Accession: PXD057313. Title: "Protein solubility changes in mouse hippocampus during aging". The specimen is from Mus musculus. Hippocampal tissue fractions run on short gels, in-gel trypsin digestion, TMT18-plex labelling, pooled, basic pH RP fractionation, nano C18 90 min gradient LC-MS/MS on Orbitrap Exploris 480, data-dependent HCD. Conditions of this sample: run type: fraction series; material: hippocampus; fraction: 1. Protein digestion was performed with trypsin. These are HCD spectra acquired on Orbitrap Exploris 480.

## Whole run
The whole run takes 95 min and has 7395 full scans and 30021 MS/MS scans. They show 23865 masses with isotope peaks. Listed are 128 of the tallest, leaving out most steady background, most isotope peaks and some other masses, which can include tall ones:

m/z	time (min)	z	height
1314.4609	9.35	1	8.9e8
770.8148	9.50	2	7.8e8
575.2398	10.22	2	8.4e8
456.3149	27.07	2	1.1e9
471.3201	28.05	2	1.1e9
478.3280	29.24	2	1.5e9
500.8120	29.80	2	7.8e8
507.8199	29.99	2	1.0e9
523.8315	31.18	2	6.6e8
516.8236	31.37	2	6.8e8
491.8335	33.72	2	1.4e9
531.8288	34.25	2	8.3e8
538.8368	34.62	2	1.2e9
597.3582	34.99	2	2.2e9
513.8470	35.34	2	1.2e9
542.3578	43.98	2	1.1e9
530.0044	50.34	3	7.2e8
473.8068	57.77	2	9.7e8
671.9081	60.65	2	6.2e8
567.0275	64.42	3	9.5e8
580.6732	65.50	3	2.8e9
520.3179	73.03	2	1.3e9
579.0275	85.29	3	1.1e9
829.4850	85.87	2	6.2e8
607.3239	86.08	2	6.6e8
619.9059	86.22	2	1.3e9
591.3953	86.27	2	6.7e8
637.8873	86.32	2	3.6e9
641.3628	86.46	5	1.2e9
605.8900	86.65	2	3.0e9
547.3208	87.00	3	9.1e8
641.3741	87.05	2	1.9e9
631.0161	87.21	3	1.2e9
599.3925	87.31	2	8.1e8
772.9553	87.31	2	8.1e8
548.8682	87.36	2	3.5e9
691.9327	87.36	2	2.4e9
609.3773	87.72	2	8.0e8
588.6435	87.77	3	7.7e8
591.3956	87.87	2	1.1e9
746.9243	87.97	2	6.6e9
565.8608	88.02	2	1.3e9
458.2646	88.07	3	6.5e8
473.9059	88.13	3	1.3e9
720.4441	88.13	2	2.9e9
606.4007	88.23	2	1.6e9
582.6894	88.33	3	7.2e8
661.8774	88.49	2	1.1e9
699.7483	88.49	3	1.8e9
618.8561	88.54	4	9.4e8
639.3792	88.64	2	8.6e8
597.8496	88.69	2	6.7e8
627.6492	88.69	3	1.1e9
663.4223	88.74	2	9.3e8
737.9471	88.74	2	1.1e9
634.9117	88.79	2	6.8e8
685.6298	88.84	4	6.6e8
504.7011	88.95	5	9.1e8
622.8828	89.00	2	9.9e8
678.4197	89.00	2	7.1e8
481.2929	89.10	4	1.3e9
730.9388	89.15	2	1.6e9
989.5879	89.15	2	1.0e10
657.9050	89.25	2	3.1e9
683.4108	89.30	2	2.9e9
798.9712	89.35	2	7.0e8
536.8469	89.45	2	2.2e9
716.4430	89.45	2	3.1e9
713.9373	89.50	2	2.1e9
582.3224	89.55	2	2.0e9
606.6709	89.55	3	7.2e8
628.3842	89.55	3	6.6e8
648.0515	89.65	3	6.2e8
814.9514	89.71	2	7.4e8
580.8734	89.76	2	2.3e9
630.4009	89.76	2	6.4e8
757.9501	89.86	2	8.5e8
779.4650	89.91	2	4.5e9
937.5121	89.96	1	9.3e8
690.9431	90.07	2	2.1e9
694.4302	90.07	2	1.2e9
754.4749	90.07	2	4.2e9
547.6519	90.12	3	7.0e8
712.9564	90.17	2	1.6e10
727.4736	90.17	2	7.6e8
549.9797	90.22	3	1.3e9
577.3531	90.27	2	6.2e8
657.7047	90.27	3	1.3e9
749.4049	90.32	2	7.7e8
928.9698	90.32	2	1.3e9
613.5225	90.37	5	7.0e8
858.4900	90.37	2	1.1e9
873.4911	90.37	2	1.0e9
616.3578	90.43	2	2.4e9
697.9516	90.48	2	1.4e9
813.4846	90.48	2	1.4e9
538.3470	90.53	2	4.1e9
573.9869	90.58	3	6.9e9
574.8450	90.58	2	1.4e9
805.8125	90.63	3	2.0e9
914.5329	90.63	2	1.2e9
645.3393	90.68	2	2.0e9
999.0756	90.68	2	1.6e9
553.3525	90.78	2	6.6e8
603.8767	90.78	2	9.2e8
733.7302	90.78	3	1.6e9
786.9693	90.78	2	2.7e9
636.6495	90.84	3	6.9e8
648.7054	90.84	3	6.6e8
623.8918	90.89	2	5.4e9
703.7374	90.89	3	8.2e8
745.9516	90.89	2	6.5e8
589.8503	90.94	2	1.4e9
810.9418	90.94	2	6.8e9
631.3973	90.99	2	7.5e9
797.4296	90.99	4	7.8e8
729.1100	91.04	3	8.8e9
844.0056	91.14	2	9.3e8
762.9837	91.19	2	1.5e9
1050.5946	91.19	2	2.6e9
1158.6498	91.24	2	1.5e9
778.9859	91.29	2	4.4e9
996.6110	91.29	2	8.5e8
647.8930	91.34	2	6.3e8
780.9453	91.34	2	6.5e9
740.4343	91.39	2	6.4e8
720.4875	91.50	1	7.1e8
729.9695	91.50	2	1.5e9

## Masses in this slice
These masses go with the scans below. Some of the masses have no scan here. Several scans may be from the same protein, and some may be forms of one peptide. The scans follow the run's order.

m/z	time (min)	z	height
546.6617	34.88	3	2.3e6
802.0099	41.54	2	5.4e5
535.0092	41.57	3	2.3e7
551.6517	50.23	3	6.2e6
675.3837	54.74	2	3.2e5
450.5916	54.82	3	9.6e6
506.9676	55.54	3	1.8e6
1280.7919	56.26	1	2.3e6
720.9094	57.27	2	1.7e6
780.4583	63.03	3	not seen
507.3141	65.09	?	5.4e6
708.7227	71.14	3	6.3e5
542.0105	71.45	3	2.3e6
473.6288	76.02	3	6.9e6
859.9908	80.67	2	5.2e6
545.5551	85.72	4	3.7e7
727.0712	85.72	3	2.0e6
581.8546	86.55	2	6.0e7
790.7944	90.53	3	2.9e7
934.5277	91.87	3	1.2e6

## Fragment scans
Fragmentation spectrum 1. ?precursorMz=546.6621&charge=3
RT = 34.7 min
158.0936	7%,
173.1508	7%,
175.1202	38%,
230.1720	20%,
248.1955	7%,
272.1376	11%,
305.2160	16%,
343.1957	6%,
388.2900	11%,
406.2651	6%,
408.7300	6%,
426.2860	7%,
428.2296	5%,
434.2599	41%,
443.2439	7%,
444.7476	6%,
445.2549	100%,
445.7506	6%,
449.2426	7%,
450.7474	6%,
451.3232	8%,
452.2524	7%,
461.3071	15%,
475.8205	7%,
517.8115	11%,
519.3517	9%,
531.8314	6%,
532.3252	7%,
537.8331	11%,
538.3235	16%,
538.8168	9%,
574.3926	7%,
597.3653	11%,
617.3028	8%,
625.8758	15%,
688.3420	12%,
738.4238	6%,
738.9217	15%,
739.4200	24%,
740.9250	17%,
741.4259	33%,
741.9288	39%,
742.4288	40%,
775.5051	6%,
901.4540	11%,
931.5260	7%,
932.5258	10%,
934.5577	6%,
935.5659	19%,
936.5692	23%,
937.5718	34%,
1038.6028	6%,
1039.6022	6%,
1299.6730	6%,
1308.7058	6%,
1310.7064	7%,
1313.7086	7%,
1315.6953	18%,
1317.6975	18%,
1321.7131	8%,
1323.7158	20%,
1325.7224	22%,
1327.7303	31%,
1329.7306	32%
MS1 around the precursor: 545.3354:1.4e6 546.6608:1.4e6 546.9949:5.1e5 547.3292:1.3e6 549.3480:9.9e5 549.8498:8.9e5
Sequence: (tmtpro)-K(tmtpro)NVAGDGVNR - confident
Annotated peaks: 175.1202 -> y1 +R, 445.2549 -> y4 +GVN, 617.3028 -> y6 +GD, 688.3420 -> y7 +A, 901.4540 -> y9 +NV, 426.2860 -> b2++ +(tmtpro)-K(tmtpro)N, 475.8205 -> b3++ +V, 597.3653 -> b6++ +AGD, 625.8758 -> b7++ +G, 158.0936 -> y1-NH3, 272.1376 -> y2-NH3, 428.2296 -> y4-NH3, 305.2160 -> whole tag

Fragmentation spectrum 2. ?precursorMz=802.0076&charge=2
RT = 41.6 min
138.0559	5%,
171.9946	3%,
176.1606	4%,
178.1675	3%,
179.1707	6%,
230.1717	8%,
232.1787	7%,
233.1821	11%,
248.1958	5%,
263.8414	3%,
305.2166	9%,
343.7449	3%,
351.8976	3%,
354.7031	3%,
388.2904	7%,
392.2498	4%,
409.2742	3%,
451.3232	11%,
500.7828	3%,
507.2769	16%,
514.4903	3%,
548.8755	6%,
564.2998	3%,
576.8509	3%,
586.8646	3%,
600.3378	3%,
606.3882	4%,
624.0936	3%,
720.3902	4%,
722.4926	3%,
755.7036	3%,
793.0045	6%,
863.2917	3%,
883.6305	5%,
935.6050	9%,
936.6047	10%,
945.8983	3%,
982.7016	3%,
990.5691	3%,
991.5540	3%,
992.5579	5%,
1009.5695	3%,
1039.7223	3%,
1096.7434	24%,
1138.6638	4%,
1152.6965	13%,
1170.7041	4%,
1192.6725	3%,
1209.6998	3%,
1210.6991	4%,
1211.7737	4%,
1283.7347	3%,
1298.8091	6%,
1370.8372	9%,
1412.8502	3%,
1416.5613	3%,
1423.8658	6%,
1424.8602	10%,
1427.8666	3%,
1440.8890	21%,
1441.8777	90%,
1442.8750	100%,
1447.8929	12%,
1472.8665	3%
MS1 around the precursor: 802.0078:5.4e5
Sequence: (tmtpro)-SDGGVK(tmtpro)K(tmtpro) - confident
Annotated peaks: 451.3232 -> y1 +K(tmtpro), 883.6305 -> y2 +K(tmtpro), 982.7016 -> y3 +V, 1039.7223 -> y4 +G, 1096.7434 -> y5 +G, 548.8755 -> y5++, 1211.7737 -> y6 +D, 606.3882 -> y6++, 392.2498 -> b1 +(tmtpro)-S, 507.2769 -> b2 +D, 564.2998 -> b3 +G, 720.3902 -> b5 +GV, 1152.6965 -> b6 +K(tmtpro), 576.8509 -> b6++, 793.0045 -> precursor-H2O++, 305.2166 -> whole tag

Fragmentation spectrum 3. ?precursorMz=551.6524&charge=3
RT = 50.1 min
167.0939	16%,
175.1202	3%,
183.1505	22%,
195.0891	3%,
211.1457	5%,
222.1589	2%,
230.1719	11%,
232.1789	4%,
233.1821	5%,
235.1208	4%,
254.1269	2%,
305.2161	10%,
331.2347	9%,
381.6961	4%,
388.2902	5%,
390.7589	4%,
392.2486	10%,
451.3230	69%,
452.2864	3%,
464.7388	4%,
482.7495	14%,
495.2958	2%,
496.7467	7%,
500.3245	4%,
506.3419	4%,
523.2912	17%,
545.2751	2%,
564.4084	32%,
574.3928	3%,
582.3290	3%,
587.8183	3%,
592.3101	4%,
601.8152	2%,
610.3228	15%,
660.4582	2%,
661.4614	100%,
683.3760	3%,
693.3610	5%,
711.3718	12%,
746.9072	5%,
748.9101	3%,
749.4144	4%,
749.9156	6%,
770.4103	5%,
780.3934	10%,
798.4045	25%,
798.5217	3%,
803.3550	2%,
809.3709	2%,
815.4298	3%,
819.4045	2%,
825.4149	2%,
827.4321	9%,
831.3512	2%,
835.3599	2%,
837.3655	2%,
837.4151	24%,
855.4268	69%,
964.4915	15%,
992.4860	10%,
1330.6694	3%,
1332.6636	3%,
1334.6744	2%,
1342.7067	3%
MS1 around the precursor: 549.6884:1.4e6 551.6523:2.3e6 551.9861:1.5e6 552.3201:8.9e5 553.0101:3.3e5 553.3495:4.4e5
Sequence: (tmtpro)-SMSTSGHPIK(tmtpro) - confident
Annotated peaks: 451.3230 -> y1 +K(tmtpro), 564.4084 -> y2 +I, 661.4614 -> y3 +P, 331.2347 -> y3++, 798.5217 -> y4 +H, 392.2486 -> b1 +(tmtpro)-S, 523.2912 -> b2 +M, 610.3228 -> b3 +S, 711.3718 -> b4 +T, 798.4045 -> b5 +S, 855.4268 -> b6 +G, 992.4860 -> b7 +H, 496.7467 -> b7++, 545.2751 -> b8++ +P, 601.8152 -> b9++ +I, 592.3101 -> b3-H2O, 693.3610 -> b4-H2O, 780.3934 -> b5-H2O, 837.4151 -> b6-H2O, 495.2958 -> a2, 582.3290 -> a3, 683.3760 -> a4, 770.4103 -> a5, 827.4321 -> a6, 964.4915 -> a7, 167.0939 -> GH-CO internal, 183.1505 -> PI-CO internal, 195.0891 -> GH internal, 211.1457 -> PI internal, 235.1208 -> HP internal, 305.2161 -> whole tag

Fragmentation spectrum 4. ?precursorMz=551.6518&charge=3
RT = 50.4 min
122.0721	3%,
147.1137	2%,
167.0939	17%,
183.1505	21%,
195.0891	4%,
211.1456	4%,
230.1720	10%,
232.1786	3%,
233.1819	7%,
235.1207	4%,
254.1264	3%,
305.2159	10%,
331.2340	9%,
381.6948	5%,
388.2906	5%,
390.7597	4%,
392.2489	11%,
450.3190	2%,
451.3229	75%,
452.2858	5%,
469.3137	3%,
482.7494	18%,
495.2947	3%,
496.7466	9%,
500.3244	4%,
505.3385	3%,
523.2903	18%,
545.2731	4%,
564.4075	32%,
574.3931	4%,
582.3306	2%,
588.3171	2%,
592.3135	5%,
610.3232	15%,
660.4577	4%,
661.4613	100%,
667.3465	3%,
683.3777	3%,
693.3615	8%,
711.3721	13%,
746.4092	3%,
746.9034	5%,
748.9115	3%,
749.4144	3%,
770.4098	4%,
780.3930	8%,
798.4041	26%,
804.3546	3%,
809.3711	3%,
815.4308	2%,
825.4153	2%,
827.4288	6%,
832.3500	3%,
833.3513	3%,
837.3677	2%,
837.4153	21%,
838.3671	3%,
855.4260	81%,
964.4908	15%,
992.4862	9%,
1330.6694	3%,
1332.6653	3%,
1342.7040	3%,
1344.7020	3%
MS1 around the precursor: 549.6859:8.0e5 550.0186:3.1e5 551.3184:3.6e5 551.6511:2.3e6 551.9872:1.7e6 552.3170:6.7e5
The same precursor as scan 3 and at about the same time. The peaks in common include scan 3's b6, b7, b7++, b8++, y1, y2, y3 and y3++.
Sequence: (tmtpro)-SMSTSGHPIK(tmtpro) - confident
Annotated peaks: 451.3229 -> y1 +K(tmtpro), 564.4075 -> y2 +I, 661.4613 -> y3 +P, 331.2340 -> y3++, 392.2489 -> b1 +(tmtpro)-S, 523.2903 -> b2 +M, 610.3232 -> b3 +S, 711.3721 -> b4 +T, 798.4041 -> b5 +S, 855.4260 -> b6 +G, 992.4862 -> b7 +H, 496.7466 -> b7++, 545.2731 -> b8++ +P, 592.3135 -> b3-H2O, 693.3615 -> b4-H2O, 780.3930 -> b5-H2O, 837.4153 -> b6-H2O, 495.2947 -> a2, 582.3306 -> a3, 683.3777 -> a4, 770.4098 -> a5, 827.4288 -> a6, 964.4908 -> a7, 167.0939 -> GH-CO internal, 183.1505 -> PI-CO internal, 195.0891 -> GH internal, 211.1456 -> PI internal, 235.1207 -> HP internal, 305.2159 -> whole tag

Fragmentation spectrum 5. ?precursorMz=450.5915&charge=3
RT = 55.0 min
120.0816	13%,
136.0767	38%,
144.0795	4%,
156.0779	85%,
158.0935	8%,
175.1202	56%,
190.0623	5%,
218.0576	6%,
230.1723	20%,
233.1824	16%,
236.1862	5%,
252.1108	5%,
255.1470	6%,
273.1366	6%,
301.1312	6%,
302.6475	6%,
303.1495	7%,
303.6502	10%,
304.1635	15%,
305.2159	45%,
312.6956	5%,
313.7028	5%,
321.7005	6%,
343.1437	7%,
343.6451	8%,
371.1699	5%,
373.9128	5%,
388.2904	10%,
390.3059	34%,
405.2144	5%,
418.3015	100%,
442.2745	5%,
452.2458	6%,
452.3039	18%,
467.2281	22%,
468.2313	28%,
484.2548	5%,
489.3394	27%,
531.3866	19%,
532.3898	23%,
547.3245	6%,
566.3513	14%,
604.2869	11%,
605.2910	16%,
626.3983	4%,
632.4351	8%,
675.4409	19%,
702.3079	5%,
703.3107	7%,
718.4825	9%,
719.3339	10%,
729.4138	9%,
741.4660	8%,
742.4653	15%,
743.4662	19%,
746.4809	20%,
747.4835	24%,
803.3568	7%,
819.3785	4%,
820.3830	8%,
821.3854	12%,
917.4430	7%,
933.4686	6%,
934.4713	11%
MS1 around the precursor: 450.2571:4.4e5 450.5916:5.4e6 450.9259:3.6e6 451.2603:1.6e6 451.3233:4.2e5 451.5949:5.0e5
Sequence: (tmtpro)-LLTNHYER - confident
Annotated peaks: 175.1202 -> y1 +R, 304.1635 -> y2 +E, 467.2281 -> y3 +Y, 604.2869 -> y4 +H, 302.6475 -> y4++, 819.3785 -> y6 +TN, 418.3015 -> b1 +(tmtpro)-L, 531.3866 -> b2 +L, 632.4351 -> b3 +T, 746.4809 -> b4 +N, 442.2745 -> b5++ +H, 158.0935 -> y1-NH3, 390.3059 -> a1, 718.4825 -> a4, 136.0767 -> Y immonium, 305.2159 -> whole tag

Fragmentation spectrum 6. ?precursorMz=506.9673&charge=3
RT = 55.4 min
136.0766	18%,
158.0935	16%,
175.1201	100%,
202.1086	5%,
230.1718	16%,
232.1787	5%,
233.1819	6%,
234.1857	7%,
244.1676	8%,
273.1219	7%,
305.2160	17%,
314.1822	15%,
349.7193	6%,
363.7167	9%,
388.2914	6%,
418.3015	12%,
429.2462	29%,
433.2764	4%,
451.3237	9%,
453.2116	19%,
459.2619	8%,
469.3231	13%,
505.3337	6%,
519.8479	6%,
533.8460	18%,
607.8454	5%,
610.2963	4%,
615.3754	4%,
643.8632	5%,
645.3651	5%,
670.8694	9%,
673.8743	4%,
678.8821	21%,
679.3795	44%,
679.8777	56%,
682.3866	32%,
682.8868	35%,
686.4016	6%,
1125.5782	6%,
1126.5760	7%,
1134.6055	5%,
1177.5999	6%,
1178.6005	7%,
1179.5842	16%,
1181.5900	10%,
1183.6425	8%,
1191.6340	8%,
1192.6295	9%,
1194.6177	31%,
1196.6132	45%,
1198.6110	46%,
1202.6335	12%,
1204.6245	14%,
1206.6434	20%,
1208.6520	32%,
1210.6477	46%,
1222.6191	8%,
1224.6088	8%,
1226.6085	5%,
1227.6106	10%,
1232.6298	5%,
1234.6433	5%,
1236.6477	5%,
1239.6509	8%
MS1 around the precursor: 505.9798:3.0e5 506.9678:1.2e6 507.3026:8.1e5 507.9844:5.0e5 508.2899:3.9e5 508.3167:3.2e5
Sequence: (tmtpro)-LSK(tmtpro)EYDR - confident
Annotated peaks: 175.1201 -> y1 +R, 453.2116 -> y3 +YD, 418.3015 -> b1 +(tmtpro)-L, 505.3337 -> b2 +S, 469.3231 -> b3++ +K(tmtpro), 533.8460 -> b4++ +E, 615.3754 -> b5++ +Y, 158.0935 -> y1-NH3, 273.1219 -> y2-NH3, 136.0766 -> Y immonium, 305.2160 -> whole tag

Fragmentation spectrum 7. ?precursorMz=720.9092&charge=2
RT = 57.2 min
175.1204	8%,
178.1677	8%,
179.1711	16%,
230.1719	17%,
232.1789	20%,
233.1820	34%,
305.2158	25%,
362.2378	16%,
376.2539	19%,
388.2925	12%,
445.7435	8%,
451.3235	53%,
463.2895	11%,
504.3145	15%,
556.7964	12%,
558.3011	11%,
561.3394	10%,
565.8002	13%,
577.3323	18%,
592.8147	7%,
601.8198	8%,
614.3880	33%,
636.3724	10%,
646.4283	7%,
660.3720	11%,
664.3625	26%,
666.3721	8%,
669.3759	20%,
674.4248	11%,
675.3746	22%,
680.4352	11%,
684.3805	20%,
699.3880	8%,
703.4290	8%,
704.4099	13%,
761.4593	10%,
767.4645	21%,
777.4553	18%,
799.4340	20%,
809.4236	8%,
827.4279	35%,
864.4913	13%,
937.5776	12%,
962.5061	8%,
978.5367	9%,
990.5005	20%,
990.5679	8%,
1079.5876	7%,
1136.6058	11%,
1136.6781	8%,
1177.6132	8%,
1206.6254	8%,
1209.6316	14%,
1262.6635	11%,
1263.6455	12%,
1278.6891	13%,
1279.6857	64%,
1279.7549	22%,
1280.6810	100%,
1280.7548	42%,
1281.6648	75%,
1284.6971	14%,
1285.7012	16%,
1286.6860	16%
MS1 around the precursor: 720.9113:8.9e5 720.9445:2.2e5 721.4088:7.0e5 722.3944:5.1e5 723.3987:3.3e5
Sequence: (tmtpro)-GTNSYYK(tmtpro) - confident
Annotated peaks: 451.3235 -> y1 +K(tmtpro), 614.3880 -> y2 +Y, 777.4553 -> y3 +Y, 864.4913 -> y4 +S, 978.5367 -> y5 +N, 1079.5876 -> y6 +T, 362.2378 -> b1 +(tmtpro)-G, 463.2895 -> b2 +T, 577.3323 -> b3 +N, 664.3625 -> b4 +S, 827.4279 -> b5 +Y, 990.5005 -> b6 +Y, 809.4236 -> b5-H2O, 636.3724 -> a4, 799.4340 -> a5, 962.5061 -> a6, 305.2158 -> whole tag

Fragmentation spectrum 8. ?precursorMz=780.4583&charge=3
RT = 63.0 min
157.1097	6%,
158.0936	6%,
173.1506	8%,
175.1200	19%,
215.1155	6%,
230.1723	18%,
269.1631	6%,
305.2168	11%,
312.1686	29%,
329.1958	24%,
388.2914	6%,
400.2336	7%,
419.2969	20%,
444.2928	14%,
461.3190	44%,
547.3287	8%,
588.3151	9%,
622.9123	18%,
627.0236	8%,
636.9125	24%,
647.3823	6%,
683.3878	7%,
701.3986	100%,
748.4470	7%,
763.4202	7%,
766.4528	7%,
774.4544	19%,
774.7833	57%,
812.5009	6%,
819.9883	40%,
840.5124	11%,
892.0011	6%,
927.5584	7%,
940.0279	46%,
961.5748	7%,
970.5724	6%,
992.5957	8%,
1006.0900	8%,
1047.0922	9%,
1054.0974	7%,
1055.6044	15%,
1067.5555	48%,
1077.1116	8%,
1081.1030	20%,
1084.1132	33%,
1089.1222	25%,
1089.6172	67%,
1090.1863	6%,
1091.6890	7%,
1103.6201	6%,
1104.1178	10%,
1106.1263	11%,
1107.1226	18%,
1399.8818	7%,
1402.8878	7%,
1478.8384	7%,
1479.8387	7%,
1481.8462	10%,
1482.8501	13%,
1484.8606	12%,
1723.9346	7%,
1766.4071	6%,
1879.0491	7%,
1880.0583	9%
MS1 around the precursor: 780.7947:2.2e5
Sequence: (tmtpro)-RPPGQK(tmtpro)PGPDLTSAPGR - confident
Annotated peaks: 175.1200 -> y1 +R, 329.1958 -> y3 +PG, 400.2336 -> y4 +A, 588.3151 -> y6 +TS, 701.3986 -> y7 +L, 1067.5555 -> y11, 1879.0491 -> y16, 940.0279 -> y16++, 627.0236 -> y16+++, 461.3190 -> b1 +(tmtpro)-R, 840.5124 -> b5, 636.9125 -> b6++ +K(tmtpro), 819.9883 -> b10++, 970.5724 -> b13++ +LTS, 1006.0900 -> b14++ +A, 157.1097 -> y1-H2O, 158.0936 -> y1-NH3, 215.1155 -> y2-NH3, 312.1686 -> y3-NH3, 683.3878 -> y7-H2O, 1481.8462 -> y12-H2O, 961.5748 -> b13-H2O++, 774.4544 -> precursor-H2O+++, 774.7833 -> precursor-NH3+++, 812.5009 -> PPGQK(tmtpro) internal, 305.2168 -> whole tag, 1482.8501 -> y12-H2O isotope, 1880.0583 -> y16 isotope

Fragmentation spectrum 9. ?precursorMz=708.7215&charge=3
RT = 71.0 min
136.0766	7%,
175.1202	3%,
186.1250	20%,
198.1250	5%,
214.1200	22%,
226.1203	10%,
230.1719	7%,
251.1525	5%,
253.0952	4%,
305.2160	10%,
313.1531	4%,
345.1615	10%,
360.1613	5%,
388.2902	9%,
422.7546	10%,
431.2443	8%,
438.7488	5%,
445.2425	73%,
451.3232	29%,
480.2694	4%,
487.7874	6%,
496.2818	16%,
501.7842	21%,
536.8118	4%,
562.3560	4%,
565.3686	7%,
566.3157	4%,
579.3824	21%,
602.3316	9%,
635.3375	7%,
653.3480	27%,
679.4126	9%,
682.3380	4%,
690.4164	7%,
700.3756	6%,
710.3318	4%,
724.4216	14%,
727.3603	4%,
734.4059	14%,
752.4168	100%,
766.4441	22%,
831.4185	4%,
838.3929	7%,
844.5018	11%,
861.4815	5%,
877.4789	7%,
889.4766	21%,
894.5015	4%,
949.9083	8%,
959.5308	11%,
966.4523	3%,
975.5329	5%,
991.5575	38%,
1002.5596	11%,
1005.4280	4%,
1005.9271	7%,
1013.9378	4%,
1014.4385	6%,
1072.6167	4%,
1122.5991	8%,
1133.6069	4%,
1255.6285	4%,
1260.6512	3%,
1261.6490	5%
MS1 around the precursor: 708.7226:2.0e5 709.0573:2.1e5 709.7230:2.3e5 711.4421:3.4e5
Sequence: (tmtpro)-SSSSVHLMPQSNNK(tmtpro) - confident
Annotated peaks: 451.3232 -> y1 +K(tmtpro), 565.3686 -> y2 +N, 679.4126 -> y3 +N, 766.4441 -> y4 +S, 894.5015 -> y5 +Q, 991.5575 -> y6 +P, 496.2818 -> y6++, 1122.5991 -> y7 +M, 566.3157 -> b3 +(tmtpro)-SSS, 653.3480 -> b4 +S, 752.4168 -> b5 +V, 889.4766 -> b6 +H, 445.2425 -> b6++, 1002.5596 -> b7 +L, 501.7842 -> b7++, 1133.6069 -> b8 +M, 877.4789 -> y5-NH3, 438.7488 -> y5-H2O++, 635.3375 -> b4-H2O, 734.4059 -> b5-H2O, 724.4216 -> a5, 861.4815 -> a6, 198.1250 -> PQ-CO internal, 226.1203 -> PQ internal, 251.1525 -> HL internal, 313.1531 -> PQS internal, 305.2160 -> whole tag

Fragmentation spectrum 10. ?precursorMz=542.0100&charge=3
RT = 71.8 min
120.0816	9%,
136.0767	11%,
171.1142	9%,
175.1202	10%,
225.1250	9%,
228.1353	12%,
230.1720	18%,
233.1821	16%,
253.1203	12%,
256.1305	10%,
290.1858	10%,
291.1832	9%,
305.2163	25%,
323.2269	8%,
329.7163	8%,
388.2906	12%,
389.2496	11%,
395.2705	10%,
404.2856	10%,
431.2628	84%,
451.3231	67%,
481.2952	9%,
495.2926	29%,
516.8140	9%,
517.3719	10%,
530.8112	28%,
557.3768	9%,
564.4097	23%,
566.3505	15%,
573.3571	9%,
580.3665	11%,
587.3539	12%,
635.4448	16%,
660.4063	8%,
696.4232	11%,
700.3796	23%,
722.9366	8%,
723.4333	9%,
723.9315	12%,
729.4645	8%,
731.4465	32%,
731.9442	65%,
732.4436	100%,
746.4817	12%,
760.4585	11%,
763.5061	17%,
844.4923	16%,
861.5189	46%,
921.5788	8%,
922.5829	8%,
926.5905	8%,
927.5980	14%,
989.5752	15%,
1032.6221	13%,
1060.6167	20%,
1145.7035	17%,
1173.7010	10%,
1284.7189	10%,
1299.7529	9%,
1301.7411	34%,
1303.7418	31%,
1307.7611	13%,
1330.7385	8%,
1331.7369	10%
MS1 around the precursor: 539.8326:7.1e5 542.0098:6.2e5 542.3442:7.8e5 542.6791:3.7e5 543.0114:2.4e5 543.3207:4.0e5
Sequence: (tmtpro)-RITADQALK(tmtpro) - confident
Annotated peaks: 451.3231 -> y1 +K(tmtpro), 564.4097 -> y2 +L, 635.4448 -> y3 +A, 763.5061 -> y4 +Q, 861.5189 -> b5, 431.2628 -> b5++, 989.5752 -> b6 +Q, 495.2926 -> b6++, 1060.6167 -> b7 +A, 530.8112 -> b7++, 1173.7010 -> b8 +L, 587.3539 -> b8++, 1145.7035 -> y8-H2O, 557.3768 -> b2-NH3, 329.7163 -> b3-NH3++, 729.4645 -> b4-NH3, 844.4923 -> b5-NH3, 1032.6221 -> a7, 305.2163 -> whole tag

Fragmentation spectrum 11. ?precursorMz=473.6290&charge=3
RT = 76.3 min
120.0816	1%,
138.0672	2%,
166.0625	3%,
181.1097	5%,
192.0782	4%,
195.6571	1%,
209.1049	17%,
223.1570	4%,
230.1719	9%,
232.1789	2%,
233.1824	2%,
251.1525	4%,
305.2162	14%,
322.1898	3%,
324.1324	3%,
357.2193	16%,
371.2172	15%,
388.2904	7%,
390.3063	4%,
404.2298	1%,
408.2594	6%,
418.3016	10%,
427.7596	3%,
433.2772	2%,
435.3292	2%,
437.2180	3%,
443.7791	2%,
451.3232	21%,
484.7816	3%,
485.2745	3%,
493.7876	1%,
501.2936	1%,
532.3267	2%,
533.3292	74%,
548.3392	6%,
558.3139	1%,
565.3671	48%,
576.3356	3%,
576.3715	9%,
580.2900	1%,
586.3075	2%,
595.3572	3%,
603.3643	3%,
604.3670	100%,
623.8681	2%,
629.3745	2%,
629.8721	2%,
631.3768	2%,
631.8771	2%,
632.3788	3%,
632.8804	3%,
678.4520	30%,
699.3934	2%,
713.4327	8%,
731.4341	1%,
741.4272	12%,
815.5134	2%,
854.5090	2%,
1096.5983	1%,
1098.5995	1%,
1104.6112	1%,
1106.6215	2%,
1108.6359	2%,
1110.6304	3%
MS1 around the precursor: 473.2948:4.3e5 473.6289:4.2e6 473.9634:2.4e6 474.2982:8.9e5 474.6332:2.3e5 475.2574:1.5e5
Sequence: (tmtpro)-IDAHLNK(tmtpro) - confident
Annotated peaks: 451.3232 -> y1 +K(tmtpro), 565.3671 -> y2 +N, 678.4520 -> y3 +L, 815.5134 -> y4 +H, 408.2594 -> y4++, 443.7791 -> y5++ +A, 501.2936 -> y6++ +D, 418.3016 -> b1 +(tmtpro)-I, 533.3292 -> b2 +D, 604.3670 -> b3 +A, 741.4272 -> b4 +H, 371.2172 -> b4++, 854.5090 -> b5 +L, 427.7596 -> b5++, 484.7816 -> b6++ +N, 548.3392 -> y2-NH3, 390.3063 -> a1, 576.3715 -> a3, 713.4327 -> a4, 181.1097 -> AH-CO internal, 209.1049 -> AH internal, 223.1570 -> HL-CO internal, 251.1525 -> HL internal, 322.1898 -> AHL internal, 324.1324 -> DAH internal, 437.2180 -> DAHL internal, 305.2162 -> whole tag

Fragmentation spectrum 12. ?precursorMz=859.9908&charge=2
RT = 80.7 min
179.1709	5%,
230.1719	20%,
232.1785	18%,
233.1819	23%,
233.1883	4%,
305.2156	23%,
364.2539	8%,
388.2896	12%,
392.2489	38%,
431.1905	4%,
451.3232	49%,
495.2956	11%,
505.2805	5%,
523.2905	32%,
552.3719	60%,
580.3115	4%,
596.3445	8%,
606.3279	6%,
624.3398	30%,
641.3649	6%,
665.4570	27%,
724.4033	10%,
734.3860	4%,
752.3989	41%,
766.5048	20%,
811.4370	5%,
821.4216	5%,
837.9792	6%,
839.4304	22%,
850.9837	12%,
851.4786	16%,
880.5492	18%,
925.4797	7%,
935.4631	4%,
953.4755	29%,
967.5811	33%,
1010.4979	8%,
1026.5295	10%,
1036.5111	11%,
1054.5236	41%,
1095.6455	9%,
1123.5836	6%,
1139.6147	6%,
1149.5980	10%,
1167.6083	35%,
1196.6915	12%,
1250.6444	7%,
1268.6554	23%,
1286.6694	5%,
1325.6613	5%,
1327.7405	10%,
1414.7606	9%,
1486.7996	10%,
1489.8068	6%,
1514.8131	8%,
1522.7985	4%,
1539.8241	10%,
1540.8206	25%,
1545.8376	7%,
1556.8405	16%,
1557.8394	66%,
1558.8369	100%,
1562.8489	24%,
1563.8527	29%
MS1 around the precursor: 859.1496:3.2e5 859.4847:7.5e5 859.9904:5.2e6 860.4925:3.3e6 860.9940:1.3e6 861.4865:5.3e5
Sequence: (tmtpro)-SMTQSNTLTK(tmtpro) - confident
Annotated peaks: 451.3232 -> y1 +K(tmtpro), 552.3719 -> y2 +T, 665.4570 -> y3 +L, 766.5048 -> y4 +T, 880.5492 -> y5 +N, 967.5811 -> y6 +S, 1095.6455 -> y7 +Q, 1196.6915 -> y8 +T, 1327.7405 -> y9 +M, 392.2489 -> b1 +(tmtpro)-S, 523.2905 -> b2 +M, 624.3398 -> b3 +T, 752.3989 -> b4 +Q, 839.4304 -> b5 +S, 953.4755 -> b6 +N, 1054.5236 -> b7 +T, 1167.6083 -> b8 +L, 1268.6554 -> b9 +T, 505.2805 -> b2-H2O, 606.3279 -> b3-H2O, 734.3860 -> b4-H2O, 821.4216 -> b5-H2O, 935.4631 -> b6-H2O, 1036.5111 -> b7-H2O, 1149.5980 -> b8-H2O, 1250.6444 -> b9-H2O, 364.2539 -> a1, 495.2956 -> a2, 596.3445 -> a3, 724.4033 -> a4, 811.4370 -> a5, 925.4797 -> a6, 1026.5295 -> a7, 1139.6147 -> a8, 850.9837 -> precursor-H2O++, 851.4786 -> precursor-NH3++, 431.1905 -> TQSN internal, 305.2156 -> whole tag

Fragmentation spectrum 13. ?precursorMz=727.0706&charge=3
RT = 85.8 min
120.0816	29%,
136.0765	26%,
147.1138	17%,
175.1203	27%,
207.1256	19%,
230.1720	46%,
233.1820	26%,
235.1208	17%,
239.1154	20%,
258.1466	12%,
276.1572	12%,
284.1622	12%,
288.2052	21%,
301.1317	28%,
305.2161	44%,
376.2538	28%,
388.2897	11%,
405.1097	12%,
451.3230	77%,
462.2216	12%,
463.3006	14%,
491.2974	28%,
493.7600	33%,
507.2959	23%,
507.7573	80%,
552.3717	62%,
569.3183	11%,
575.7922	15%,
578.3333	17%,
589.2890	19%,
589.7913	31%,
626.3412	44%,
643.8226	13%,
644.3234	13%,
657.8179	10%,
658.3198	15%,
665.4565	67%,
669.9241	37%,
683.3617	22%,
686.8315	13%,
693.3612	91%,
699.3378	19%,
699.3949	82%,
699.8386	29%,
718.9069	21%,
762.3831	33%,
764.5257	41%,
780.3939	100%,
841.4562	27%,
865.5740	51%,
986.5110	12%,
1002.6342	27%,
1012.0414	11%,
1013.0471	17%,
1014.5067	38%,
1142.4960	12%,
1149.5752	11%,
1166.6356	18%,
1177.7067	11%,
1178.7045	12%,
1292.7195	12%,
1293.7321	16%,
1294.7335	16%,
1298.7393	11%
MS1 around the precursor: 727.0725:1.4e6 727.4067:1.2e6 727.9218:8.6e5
Sequence: (tmtpro)-AMADSPHYHTVLTK(tmtpro) - confident
Annotated peaks: 451.3230 -> y1 +K(tmtpro), 552.3717 -> y2 +T, 665.4565 -> y3 +L, 764.5257 -> y4 +V, 865.5740 -> y5 +T, 1002.6342 -> y6 +H, 376.2538 -> b1 +(tmtpro)-A, 507.2959 -> b2 +M, 578.3333 -> b3 +A, 693.3612 -> b4 +D, 780.3939 -> b5 +S, 1014.5067 -> b7 +PH, 507.7573 -> b7++, 589.2890 -> b8++ +Y, 657.8179 -> b9++ +H, 762.3831 -> b5-H2O, 699.3378 -> b10-H2O++, 986.5110 -> a7, 207.1256 -> PH-CO internal, 235.1208 -> PH internal, 239.1154 -> HT internal, 301.1317 -> HY internal, 136.0765 -> Y immonium, 305.2161 -> whole tag, 658.3198 -> b9++ isotope, 699.8386 -> b10-H2O++ isotope

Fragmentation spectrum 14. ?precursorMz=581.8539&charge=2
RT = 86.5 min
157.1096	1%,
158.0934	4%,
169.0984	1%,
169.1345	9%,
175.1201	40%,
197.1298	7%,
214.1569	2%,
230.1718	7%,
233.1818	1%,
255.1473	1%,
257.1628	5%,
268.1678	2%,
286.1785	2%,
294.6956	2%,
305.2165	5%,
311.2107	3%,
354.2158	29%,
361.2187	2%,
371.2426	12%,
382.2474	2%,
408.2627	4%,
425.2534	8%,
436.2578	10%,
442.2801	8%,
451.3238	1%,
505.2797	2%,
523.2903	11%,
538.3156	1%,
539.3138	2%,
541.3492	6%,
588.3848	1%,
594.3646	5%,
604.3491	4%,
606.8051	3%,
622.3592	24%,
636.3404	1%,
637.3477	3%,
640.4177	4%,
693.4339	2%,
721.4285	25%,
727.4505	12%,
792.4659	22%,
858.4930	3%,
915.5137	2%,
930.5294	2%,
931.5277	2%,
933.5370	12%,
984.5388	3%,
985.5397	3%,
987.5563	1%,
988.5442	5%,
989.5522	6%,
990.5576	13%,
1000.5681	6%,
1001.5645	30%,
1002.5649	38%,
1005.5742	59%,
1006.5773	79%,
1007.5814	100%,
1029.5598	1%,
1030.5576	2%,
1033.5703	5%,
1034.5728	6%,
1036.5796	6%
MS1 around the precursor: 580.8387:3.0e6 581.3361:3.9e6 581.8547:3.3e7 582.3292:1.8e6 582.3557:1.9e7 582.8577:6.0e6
Sequence: (tmtpro)-MSVVAPVR - confident
Annotated peaks: 175.1201 -> y1 +R, 371.2426 -> y3 +PV, 442.2801 -> y4 +A, 541.3492 -> y5 +V, 640.4177 -> y6 +V, 727.4505 -> y7 +S, 436.2578 -> b1 +(tmtpro)-M, 523.2903 -> b2 +S, 622.3592 -> b3 +V, 721.4285 -> b4 +V, 792.4659 -> b5 +A, 157.1096 -> y1-H2O, 158.0934 -> y1-NH3, 257.1628 -> y2-NH3, 354.2158 -> y3-NH3, 425.2534 -> y4-NH3, 505.2797 -> b2-H2O, 604.3491 -> b3-H2O, 408.2627 -> a1, 594.3646 -> a3, 693.4339 -> a4, 268.1678 -> VAP internal, 286.1785 -> SVV internal, 305.2165 -> whole tag

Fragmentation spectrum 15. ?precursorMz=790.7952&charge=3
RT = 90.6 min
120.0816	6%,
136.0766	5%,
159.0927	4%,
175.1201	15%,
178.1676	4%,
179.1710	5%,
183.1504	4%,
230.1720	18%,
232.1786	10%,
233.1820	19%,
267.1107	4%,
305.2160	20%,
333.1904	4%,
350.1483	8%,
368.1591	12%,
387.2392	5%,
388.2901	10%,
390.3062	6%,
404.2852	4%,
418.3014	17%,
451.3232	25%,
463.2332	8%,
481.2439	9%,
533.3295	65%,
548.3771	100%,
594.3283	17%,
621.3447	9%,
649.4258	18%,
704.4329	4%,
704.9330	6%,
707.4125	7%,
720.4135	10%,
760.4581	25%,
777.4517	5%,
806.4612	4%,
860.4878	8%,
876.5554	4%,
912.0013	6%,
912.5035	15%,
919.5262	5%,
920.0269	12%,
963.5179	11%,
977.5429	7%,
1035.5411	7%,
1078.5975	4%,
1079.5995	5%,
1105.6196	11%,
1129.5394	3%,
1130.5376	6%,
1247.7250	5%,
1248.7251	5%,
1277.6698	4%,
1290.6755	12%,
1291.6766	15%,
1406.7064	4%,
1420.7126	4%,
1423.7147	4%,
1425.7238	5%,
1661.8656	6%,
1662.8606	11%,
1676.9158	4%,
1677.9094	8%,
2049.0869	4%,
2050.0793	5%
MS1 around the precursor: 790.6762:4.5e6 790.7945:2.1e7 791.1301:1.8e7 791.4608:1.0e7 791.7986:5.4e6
Sequence: (tmtpro)-LDPFADGGK(tmtpro)TPDPK(tmtpro) - confident
Annotated peaks: 451.3232 -> y1 +K(tmtpro), 548.3771 -> y2 +P, 760.4581 -> y4 +PD, 704.4329 -> y8++, 919.5262 -> y12++, 418.3014 -> b1 +(tmtpro)-L, 533.3295 -> b2 +D, 777.4517 -> b4 +PF, 963.5179 -> b6 +AD, 912.0013 -> b12++, 390.3062 -> a1, 120.0816 -> F immonium, 305.2160 -> whole tag, 704.9330 -> y8++ isotope

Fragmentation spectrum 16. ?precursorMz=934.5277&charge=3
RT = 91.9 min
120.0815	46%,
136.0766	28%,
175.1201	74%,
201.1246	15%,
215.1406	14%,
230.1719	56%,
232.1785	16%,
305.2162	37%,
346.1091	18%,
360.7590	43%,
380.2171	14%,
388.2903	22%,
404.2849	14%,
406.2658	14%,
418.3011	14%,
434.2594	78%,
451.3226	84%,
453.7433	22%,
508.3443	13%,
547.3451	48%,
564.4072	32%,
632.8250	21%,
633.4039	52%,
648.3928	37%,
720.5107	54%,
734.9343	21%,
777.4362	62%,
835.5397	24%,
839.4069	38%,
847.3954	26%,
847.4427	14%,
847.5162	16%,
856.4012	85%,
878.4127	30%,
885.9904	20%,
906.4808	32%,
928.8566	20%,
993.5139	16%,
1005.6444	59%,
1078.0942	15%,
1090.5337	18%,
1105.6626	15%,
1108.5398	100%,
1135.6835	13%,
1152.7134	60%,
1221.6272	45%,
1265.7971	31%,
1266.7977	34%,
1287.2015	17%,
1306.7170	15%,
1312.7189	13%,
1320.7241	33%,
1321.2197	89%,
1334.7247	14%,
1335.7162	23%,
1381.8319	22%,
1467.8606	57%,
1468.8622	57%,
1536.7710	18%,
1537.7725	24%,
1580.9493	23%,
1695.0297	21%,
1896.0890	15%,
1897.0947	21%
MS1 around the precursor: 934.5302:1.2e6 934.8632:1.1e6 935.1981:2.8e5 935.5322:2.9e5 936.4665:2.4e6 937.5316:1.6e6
Sequence: (tmtpro)-ELTEESDLLSDIFGLDLK(tmtpro)R - confident
Annotated peaks: 175.1201 -> y1 +R, 720.5107 -> y3 +LK(tmtpro), 360.7590 -> y3++, 835.5397 -> y4 +D, 1005.6444 -> y6 +GL, 1152.7134 -> y7 +F, 1265.7971 -> y8 +I, 633.4039 -> y8++, 1467.8606 -> y10 +SD, 1580.9493 -> y11 +L, 847.5162 -> y12++ +L, 1896.0890 -> y14 +SD, 434.2594 -> b1 +(tmtpro)-E, 547.3451 -> b2 +L, 648.3928 -> b3 +T, 777.4362 -> b4 +E, 906.4808 -> b5 +E, 993.5139 -> b6 +S, 1108.5398 -> b7 +D, 1221.6272 -> b8 +L, 1536.7710 -> b11 +LSD, 1135.6835 -> y7-NH3, 1090.5337 -> b7-H2O, 406.2658 -> a1, 928.8566 -> precursor-NH3+++, 201.1246 -> LS internal, 215.1406 -> LT internal, 120.0815 -> F immonium, 305.2162 -> whole tag, 1266.7977 -> y8 isotope, 1468.8622 -> y10 isotope, 1537.7725 -> b11 isotope, 1897.0947 -> y14 isotope

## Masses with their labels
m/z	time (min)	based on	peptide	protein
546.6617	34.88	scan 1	(tmtpro)-K(tmtpro)NVAGDGVNR	Rph3a
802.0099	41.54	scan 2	(tmtpro)-SDGGVK(tmtpro)K(tmtpro)	Camk2g
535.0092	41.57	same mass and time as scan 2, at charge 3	(tmtpro)-SDGGVK(tmtpro)K(tmtpro)	Camk2g
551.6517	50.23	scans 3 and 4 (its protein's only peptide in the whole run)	(tmtpro)-SMSTSGHPIK(tmtpro)	Mark1 (rests on one peptide)
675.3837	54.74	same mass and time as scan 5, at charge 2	(tmtpro)-LLTNHYER	Ryr2 (or a close relative)
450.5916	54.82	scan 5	(tmtpro)-LLTNHYER	Ryr2 (or a close relative)
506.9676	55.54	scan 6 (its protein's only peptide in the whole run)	(tmtpro)-LSK(tmtpro)EYDR	Bcap29 (rests on one peptide)
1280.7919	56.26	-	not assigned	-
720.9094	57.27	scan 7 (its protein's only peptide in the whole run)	(tmtpro)-GTNSYYK(tmtpro)	Parp1 (rests on one peptide)
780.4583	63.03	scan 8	(tmtpro)-RPPGQK(tmtpro)PGPDLTSAPGR	Rph3a
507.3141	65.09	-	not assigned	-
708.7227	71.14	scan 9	(tmtpro)-SSSSVHLMPQSNNK(tmtpro)	Camk2g
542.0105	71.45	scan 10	(tmtpro)-RITADQALK(tmtpro)	Camk2g
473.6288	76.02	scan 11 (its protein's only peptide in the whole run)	(tmtpro)-IDAHLNK(tmtpro)	Uba6 (rests on one peptide)
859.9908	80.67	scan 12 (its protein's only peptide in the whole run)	(tmtpro)-SMTQSNTLTK(tmtpro)	Cdc42bpb (rests on one peptide)
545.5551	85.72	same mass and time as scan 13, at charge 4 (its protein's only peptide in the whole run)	(tmtpro)-AMADSPHYHTVLTK(tmtpro)	Cbs (rests on one peptide)
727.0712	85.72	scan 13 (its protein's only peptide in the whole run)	(tmtpro)-AMADSPHYHTVLTK(tmtpro)	Cbs (rests on one peptide)
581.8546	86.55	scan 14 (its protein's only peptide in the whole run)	(tmtpro)-MSVVAPVR	Rtn4 (rests on one peptide)
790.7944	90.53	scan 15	(tmtpro)-LDPFADGGK(tmtpro)TPDPK(tmtpro)	Sf3b1
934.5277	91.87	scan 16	(tmtpro)-ELTEESDLLSDIFGLDLK(tmtpro)R	Ryr2

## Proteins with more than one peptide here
- Scans 1 and 8: 2 peptides of Rabphilin-3A (Rph3a, P47708). These scans cover residues 84-93 and 207-223 of its 681 residues.
- Scans 2, 9 and 10: 3 peptides of Calcium/calmodulin-dependent protein kinase type II subunit gamma (Camk2g, Q923T9). These scans cover residues 260-268, 325-331 and 334-347 of its 529 residues.
- Scans 5 and 16: 2 peptides of Ryanodine receptor 2 (Ryr2, E9Q401). These scans cover residues 2608-2615 and 4367-4385 of its 4966 residues. 1 of the peptides could also come from a close relative.